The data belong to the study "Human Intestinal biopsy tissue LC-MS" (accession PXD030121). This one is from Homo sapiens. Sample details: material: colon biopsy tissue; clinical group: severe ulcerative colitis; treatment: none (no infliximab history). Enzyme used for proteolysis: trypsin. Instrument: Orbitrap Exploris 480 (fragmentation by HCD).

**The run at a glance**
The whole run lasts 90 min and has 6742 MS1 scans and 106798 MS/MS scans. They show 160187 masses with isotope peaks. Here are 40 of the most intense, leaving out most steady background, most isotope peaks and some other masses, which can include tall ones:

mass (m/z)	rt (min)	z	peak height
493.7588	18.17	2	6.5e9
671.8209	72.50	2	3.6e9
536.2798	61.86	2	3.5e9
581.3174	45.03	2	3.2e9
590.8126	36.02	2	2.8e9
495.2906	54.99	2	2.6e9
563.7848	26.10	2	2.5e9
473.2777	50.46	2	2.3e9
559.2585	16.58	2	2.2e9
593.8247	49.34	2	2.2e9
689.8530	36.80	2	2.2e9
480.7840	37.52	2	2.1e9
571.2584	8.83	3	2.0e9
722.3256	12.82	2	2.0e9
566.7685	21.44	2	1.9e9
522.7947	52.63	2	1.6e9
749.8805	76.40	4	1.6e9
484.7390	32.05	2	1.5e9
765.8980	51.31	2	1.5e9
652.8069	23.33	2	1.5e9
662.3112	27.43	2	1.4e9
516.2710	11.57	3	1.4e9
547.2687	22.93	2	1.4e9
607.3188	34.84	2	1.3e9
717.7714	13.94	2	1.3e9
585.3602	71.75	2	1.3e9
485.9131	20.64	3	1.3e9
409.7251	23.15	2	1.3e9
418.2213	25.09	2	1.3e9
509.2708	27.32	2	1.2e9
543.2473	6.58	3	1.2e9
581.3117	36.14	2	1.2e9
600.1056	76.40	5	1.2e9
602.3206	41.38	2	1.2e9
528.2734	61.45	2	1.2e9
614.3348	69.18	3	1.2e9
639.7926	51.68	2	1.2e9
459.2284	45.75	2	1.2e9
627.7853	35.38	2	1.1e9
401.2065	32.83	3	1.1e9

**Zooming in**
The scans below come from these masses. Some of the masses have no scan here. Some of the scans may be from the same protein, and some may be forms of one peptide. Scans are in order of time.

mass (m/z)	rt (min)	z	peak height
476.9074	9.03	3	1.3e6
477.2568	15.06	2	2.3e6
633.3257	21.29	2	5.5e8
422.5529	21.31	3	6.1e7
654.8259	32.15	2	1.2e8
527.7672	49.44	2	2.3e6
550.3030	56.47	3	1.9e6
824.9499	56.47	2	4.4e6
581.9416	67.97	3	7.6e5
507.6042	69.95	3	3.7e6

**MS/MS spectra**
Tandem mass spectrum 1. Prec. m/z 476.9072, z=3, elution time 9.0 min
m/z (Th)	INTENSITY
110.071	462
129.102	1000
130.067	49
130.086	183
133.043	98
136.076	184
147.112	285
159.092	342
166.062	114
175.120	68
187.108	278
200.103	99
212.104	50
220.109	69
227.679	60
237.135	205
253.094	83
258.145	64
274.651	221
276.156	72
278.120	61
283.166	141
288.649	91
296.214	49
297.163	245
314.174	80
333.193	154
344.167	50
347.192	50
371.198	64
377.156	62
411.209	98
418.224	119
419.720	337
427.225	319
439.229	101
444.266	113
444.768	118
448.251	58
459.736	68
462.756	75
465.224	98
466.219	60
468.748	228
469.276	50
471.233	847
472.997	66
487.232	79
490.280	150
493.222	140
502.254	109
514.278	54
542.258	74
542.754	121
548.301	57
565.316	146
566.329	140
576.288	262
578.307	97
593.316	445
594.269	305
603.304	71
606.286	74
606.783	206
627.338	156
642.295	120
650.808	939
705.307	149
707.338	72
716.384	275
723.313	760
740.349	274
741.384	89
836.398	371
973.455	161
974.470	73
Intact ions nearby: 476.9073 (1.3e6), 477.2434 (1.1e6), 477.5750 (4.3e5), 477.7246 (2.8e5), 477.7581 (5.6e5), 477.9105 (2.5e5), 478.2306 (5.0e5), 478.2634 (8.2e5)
Annotation: 110.071 is immonium H, 129.102 is y1-H2O, 130.086 is y1-NH3, 133.043 is immonium C(cam), 147.112 is y1, 159.092 is immonium W, 200.103 is internal AQ, 288.649 is b5-NH3++, 297.163 is b5++, 333.193 is y2, 418.224 is b7++, 439.229 is b4-NH3, 468.748 is b8++, 471.233 is p-NH3+++, 487.232 is y7++, 493.222 is y3, 542.258 is y8-H2O++, 565.316 is a5, 576.288 is b5-NH3, 593.316 is b5, 594.269 is y4, 606.286 is y9-H2O++, 606.783 is y9-NH3++, 642.295 is y10-NH3++, 650.808 is y10++, 705.307 is y5-H2O, 723.313 is y5, 836.398 is y6, 973.455 is y7
What it could be:
  KAQQHIETC[+57.0215]WK - near certain, 99%
From: Formin-binding protein 1 (FNBP1, Q96RU3)

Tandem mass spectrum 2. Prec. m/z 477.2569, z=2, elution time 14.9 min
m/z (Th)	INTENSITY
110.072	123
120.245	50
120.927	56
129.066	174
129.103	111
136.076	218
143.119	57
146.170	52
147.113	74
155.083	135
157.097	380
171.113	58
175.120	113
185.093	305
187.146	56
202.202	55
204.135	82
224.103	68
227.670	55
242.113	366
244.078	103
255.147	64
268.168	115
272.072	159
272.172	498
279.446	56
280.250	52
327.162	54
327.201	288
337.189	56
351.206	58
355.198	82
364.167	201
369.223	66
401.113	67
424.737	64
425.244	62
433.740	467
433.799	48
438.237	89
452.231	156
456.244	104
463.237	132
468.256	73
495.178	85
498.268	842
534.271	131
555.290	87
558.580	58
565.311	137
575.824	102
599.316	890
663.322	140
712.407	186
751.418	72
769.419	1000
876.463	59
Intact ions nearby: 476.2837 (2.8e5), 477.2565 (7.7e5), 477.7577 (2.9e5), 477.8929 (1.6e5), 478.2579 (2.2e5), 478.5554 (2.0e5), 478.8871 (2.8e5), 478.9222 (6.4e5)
Annotation: 143.119 is internal GL-CO, 155.083 is internal PG, 157.097 is a2, 171.113 is internal GL, 175.120 is y1, 185.093 is b2, 224.103 is b3-H2O, 242.113 is b3, 255.147 is y2-NH3, 268.168 is internal PGL, 272.172 is y2, 327.201 is a4, 337.189 is b4-H2O, 355.198 is b4, 424.737 is y8-H2O++, 433.740 is y8++, 438.237 is b5-H2O, 456.244 is b5, 498.268 is y4, 599.316 is y5, 769.419 is y7
What it could be:
  SPGLTPEPR - near certain, 99%
From: P-selectin glycoprotein ligand 1 (SELPLG, Q14242)

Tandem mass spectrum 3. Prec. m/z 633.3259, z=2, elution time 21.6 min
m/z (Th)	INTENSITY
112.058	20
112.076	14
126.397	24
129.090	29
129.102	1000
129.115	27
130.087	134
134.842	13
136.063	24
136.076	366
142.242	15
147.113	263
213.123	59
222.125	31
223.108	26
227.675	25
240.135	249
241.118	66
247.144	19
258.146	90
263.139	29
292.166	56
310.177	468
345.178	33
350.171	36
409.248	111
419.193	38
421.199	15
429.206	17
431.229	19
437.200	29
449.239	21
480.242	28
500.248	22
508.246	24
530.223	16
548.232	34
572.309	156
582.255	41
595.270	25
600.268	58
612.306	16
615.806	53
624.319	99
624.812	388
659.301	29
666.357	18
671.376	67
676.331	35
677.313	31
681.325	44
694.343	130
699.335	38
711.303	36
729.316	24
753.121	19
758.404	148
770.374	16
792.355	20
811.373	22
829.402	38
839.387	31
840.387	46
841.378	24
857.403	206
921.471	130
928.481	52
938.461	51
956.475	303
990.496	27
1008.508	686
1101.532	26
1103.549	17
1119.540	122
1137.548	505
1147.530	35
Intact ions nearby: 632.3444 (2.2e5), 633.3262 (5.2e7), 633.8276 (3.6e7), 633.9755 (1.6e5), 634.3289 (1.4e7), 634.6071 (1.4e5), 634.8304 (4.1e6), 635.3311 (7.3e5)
Annotation: 129.102 is y1-H2O, 130.087 is y1-NH3, 136.076 is immonium Y, 147.113 is y1, 240.135 is b2-H2O, 241.118 is b2-NH3, 258.146 is b2, 263.139 is internal VY, 292.166 is y2-H2O, 310.177 is y2, 345.178 is b3, 350.171 is internal YSV, 409.248 is y3, 429.206 is b7++, 449.239 is internal SVYV, 508.246 is b4, 572.309 is y4, 595.270 is b5, 624.319 is p-H2O++, 624.812 is p-NH3++, 671.376 is y5, 676.331 is b6-H2O, 677.313 is b6-NH3, 694.343 is b6, 758.404 is y6, 839.387 is b7-H2O, 840.387 is b7-NH3, 857.403 is b7, 921.471 is y7, 928.481 is a8, 938.461 is b8-H2O, 956.475 is b8, 990.496 is y8-H2O, 1008.508 is y8, 1101.532 is b9-H2O, 1119.540 is b9, 1137.548 is y9
What it could be:
  KESYSVYVYK - near certain, 99%
From: Histone H2B type 1-D (H2BC5, P58876) (or a close relative)

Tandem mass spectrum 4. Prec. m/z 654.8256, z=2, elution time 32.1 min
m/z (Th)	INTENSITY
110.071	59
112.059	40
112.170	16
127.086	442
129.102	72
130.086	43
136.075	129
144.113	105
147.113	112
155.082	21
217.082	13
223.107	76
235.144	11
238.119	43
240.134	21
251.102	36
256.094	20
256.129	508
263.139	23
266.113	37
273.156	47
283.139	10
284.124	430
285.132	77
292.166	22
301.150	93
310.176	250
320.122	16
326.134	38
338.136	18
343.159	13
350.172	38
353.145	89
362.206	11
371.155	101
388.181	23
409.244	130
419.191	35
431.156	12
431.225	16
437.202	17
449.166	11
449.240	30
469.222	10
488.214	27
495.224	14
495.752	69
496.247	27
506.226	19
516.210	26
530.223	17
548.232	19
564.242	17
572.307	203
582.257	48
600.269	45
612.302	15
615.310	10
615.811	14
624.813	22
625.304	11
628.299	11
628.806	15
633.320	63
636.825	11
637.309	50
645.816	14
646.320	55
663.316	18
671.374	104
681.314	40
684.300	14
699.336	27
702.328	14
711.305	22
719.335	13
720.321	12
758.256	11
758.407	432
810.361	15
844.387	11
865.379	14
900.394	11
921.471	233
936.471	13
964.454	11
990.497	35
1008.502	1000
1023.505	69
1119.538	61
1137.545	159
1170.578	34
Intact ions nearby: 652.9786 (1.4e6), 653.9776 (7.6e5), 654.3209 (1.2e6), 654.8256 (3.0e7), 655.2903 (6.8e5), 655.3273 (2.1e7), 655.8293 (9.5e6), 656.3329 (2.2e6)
Against scan 3, the neutral mass is about 43.00 Da heavier. Shared peaks include that scan's y2, y3, y4, y5, y6, y7, y8 and y9. Moved by the same mass: scan 3's b2 to 301.150, b3 to 388.181.
Annotation: 129.102 is y1-H2O, 130.086 is y1-NH3, 136.075 is immonium Y, 144.113 is a1, 147.113 is y1, 217.082 is internal ES, 223.107 is internal SY-CO, 235.144 is internal VY-CO, 251.102 is internal SY, 263.139 is internal VY, 273.156 is a2, 283.139 is b2-H2O, 284.124 is b2-NH3, 292.166 is y2-H2O, 301.150 is b2, 310.176 is y2, 320.122 is internal SYS-H2O, 338.136 is internal SYS, 350.172 is internal YSV, 362.206 is internal VYV, 371.155 is b3-NH3, 388.181 is b3, 409.244 is y3, 437.202 is internal SYSV, 449.240 is internal SVYV, 495.752 is y8-H2O++, 572.307 is y4, 645.816 is p-H2O++, 671.374 is y5, 719.335 is b6-H2O, 720.321 is b6-NH3, 758.407 is y6, 921.471 is y7, 990.497 is y8-H2O, 1008.502 is y8, 1119.538 is y9-H2O, 1137.545 is y9
What it could be:
  K[+43.0058]ESYSVYVYK - very likely, 90%
From: Histone H2B type 1-D (H2BC5, P58876) (or a close relative)

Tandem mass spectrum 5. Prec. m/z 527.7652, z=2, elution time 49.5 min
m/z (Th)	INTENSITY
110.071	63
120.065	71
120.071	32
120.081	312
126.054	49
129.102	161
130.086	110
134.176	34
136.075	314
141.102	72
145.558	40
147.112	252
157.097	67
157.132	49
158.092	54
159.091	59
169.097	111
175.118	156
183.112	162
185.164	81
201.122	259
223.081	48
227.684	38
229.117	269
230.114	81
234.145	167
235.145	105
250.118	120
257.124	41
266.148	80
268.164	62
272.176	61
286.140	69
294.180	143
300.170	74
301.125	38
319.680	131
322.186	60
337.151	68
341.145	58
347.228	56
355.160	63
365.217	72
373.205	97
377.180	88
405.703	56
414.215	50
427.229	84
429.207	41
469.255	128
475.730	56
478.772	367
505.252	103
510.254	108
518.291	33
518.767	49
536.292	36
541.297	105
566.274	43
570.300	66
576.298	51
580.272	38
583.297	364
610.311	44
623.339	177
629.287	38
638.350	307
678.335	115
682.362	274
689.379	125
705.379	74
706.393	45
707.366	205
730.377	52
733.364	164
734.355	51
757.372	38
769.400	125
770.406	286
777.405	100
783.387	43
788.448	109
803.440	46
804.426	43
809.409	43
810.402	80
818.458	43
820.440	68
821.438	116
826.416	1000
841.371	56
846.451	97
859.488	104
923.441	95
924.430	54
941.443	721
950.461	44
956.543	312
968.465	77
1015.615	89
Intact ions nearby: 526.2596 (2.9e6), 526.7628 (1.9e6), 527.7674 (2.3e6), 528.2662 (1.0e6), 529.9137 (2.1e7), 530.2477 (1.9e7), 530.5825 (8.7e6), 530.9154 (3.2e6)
Annotation: 120.081 is immonium F, 158.092 is y1-NH3, 175.118 is y1, 201.122 is a2, 229.117 is b2, 286.140 is b3, 322.186 is y2, 355.160 is b4-H2O, 469.255 is y3, 518.767 is p-H2O++, 566.274 is y4-NH3, 583.297 is y4, 682.362 is y5, 769.400 is y6, 826.416 is y7, 923.441 is y8-H2O, 924.430 is y8-NH3, 941.443 is y8
What it could be:
  LDGSVNFFR - very likely, 90%
From: Angiopoietin-related protein 2 (ANGPTL2, Q9UKU9)
Probably mixed in: YLHVGYIVPPAPEK, charge 3, m/z 528.29; its peaks: 147.112 is y1, 373.205 is y3, 414.215 is b3, 541.297 is y5, 570.300 is b5, 638.350 is y6, 733.364 is b6, 846.451 is b7

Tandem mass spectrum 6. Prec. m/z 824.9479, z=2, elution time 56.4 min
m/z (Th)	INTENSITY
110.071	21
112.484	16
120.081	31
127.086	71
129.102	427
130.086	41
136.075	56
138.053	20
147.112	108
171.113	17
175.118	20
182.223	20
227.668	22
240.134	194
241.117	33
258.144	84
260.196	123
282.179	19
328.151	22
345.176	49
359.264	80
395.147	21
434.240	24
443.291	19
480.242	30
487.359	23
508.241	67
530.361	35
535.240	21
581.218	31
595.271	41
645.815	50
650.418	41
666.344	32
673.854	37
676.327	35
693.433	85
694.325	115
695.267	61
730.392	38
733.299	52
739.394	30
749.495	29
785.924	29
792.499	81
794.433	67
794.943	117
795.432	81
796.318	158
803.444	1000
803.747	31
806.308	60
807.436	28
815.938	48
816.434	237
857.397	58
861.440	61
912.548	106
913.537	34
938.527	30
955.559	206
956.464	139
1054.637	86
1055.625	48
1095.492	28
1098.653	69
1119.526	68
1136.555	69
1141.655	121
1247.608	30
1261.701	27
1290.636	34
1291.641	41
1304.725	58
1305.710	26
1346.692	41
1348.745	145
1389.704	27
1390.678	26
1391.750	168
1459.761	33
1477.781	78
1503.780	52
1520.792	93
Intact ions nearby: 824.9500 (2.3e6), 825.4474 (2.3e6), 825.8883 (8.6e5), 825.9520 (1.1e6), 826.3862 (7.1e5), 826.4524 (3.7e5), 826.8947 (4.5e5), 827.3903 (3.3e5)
Compared with scan 3, this peptide measures about 383.24 Da heavier. The peaks in common include that scan's b2, b3, b4, b5, b7, b8, b9 and y1. Moved by the same mass: that scan's y2 to 693.433 (y5 here), y3 to 792.499 (y6 here), y4 to 955.559 (y7 here), y5 to 1054.637 (y8 here), y6 to 1141.655 (y9 here).
Annotation: 129.102 is y1-H2O, 130.086 is y1-NH3, 136.075 is immonium Y, 147.112 is y1, 240.134 is b2-H2O, 241.117 is b2-NH3, 258.144 is b2, 260.196 is y2, 328.151 is b3-NH3, 345.176 is b3, 359.264 is y3, 434.240 is internal VYK[+43.0058], 480.242 is a4, 508.241 is b4, 530.361 is y4, 595.271 is b5, 645.815 is b10++, 676.327 is b6-H2O, 693.433 is y5, 792.499 is y6, 815.938 is p-H2O++, 816.434 is p-NH3++, 857.397 is b7, 938.527 is y7-NH3, 955.559 is y7, 956.464 is b8, 1054.637 is y8, 1119.526 is b9, 1141.655 is y9, 1290.636 is b10, 1291.641 is b10 13C, 1304.725 is y10, 1389.704 is b11, 1391.750 is y11, 1503.780 is y12-NH3, 1520.792 is y12
What it could be:
  KESYSVYVYK[+43.0058]VLK - very likely, 90%
From: Histone H2B type 1-D (H2BC5, P58876) (or a close relative)

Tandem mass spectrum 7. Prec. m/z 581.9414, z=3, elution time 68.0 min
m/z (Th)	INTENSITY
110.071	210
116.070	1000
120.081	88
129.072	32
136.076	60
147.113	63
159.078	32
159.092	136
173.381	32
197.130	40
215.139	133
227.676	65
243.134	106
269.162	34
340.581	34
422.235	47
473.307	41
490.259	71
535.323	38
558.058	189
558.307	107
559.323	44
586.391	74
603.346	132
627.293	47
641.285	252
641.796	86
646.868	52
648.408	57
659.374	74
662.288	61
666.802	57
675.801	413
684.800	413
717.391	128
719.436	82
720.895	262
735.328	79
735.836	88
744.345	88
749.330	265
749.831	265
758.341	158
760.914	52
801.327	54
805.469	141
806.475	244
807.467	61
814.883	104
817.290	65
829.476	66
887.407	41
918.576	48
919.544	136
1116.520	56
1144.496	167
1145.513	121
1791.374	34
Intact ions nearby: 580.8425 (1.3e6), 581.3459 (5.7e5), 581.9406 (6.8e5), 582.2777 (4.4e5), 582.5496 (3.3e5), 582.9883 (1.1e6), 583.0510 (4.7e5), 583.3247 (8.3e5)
Annotation: 110.071 is immonium H, 116.070 is y1, 120.081 is immonium F, 215.139 is internal LT, 641.285 is b11++, 675.801 is b12-H2O++, 684.800 is b12++, 749.330 is b13-H2O++, 749.831 is b13-NH3++, 758.341 is b13++, 814.883 is b14++, 817.290 is b7, 1144.496 is b10
What it could be:
  EDREGDDLTLHSFLP - very likely, 90%
From: P-selectin glycoprotein ligand 1 (SELPLG, Q14242)

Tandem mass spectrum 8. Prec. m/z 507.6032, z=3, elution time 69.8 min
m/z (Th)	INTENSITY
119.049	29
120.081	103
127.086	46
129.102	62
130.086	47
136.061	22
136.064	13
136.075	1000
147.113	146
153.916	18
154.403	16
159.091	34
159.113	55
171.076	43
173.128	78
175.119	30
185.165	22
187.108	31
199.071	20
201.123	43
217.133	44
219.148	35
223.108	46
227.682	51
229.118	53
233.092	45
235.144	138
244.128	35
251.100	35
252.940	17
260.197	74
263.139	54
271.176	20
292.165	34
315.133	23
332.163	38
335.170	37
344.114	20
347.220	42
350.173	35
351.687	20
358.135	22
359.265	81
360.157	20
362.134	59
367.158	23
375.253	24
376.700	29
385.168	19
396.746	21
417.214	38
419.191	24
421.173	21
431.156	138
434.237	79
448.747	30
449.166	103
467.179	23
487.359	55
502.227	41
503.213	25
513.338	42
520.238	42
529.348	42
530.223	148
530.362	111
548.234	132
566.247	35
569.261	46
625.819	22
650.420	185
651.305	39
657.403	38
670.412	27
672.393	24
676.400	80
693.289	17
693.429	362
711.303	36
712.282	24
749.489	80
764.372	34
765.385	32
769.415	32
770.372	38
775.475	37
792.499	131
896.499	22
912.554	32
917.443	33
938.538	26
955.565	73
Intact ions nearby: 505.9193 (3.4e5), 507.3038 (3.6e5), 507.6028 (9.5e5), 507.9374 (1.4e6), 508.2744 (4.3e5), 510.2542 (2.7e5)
Compared with scan 6, this peptide measures about 128.09 Da lighter. Recurring here: scan 6's y1, y2, y3, y4, y5, y6 and y7. Shifted by that mass: that scan's b5 to 467.179 (b4 here).
Annotation: 129.102 is y1-H2O, 130.086 is y1-NH3, 136.075 is immonium Y, 147.113 is y1, 159.113 is internal SV-CO, 187.108 is internal SV, 199.071 is b2-H2O, 223.108 is internal SY-CO, 233.092 is internal SY-H2O, 235.144 is internal VY-CO, 251.100 is internal SY, 260.197 is y2, 263.139 is internal VY, 271.176 is internal K[+43.0058]V, 332.163 is internal YSV-H2O, 335.170 is internal YK[+43.0058], 347.220 is y5++, 350.173 is internal YSV, 359.265 is y3, 362.134 is b3-H2O, 396.746 is y6++, 434.237 is internal VYK[+43.0058], 449.166 is b4-H2O, 467.179 is b4, 513.338 is y4-NH3, 530.362 is y4, 548.234 is b5-H2O, 566.247 is b5, 676.400 is y5-NH3, 693.429 is y5, 711.303 is b6-H2O, 775.475 is y6-NH3, 792.499 is y6, 938.538 is y7-NH3, 955.565 is y7
What it could be:
  ESYSVYVYK[+43.0058]VLK - very likely, 90%
From: Histone H2B type 1-D (H2BC5, P58876) (or a close relative)

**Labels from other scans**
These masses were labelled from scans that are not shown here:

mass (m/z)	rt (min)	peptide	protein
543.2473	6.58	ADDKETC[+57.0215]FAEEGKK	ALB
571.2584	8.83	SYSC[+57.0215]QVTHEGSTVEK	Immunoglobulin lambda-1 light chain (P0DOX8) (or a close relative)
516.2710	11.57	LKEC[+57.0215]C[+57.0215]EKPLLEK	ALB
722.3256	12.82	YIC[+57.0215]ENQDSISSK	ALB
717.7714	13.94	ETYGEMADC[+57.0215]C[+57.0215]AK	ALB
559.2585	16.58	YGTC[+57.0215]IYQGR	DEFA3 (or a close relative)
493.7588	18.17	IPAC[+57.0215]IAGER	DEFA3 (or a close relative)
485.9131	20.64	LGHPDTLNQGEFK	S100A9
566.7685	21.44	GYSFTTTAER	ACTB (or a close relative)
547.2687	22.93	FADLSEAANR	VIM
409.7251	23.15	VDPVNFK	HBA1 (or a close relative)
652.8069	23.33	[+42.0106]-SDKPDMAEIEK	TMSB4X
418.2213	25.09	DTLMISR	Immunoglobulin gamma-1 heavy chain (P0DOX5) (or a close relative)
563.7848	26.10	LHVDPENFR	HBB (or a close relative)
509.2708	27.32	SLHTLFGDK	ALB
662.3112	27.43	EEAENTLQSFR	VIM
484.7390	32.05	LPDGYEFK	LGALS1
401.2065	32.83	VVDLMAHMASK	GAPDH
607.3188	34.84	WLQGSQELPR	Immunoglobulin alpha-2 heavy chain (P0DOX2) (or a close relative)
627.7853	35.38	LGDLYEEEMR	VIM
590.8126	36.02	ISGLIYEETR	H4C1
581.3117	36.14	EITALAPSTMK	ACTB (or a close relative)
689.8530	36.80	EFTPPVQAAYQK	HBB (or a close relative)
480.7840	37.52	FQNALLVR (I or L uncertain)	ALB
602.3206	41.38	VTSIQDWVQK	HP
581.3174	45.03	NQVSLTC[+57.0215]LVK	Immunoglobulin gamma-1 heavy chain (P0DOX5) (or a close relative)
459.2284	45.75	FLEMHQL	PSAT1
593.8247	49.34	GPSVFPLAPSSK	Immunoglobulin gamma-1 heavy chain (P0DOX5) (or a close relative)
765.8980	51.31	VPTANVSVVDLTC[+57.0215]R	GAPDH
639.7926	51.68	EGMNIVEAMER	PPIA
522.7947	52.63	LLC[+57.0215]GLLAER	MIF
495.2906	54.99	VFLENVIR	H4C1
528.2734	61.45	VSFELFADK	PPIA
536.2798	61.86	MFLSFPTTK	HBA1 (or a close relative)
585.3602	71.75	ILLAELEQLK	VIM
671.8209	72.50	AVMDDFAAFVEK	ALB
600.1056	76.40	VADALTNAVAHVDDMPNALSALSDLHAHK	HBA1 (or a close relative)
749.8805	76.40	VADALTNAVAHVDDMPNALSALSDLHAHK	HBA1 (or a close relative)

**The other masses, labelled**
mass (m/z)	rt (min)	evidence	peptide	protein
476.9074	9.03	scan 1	KAQQHIETC[+57.0215]WK	FNBP1
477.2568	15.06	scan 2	SPGLTPEPR	SELPLG
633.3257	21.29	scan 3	KESYSVYVYK	H2BC5 (or a close relative)
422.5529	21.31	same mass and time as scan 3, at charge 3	KESYSVYVYK	H2BC5 (or a close relative)
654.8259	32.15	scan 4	K[+43.0058]ESYSVYVYK	H2BC5 (or a close relative)
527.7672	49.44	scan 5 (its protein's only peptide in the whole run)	LDGSVNFFR	ANGPTL2 (rests on one peptide)
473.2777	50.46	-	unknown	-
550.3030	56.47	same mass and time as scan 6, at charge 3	KESYSVYVYK[+43.0058]VLK	H2BC5 (or a close relative)
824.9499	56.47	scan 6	KESYSVYVYK[+43.0058]VLK	H2BC5 (or a close relative)
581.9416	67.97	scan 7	EDREGDDLTLHSFLP	SELPLG
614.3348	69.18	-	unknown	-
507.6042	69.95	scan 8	ESYSVYVYK[+43.0058]VLK	H2BC5 (or a close relative)

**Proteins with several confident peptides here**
- Scans 2 and 7: 2 peptides of P-selectin glycoprotein ligand 1 (SELPLG, Q14242). These scans cover residues 389-412 of its 412 residues.
- Scans 3, 4, 6 and 8: 3 peptides of Histone H2B type 1-D (H2BC5, P58876). These scans cover residues 35-47 of its 126 residues. Each could also come from a close relative.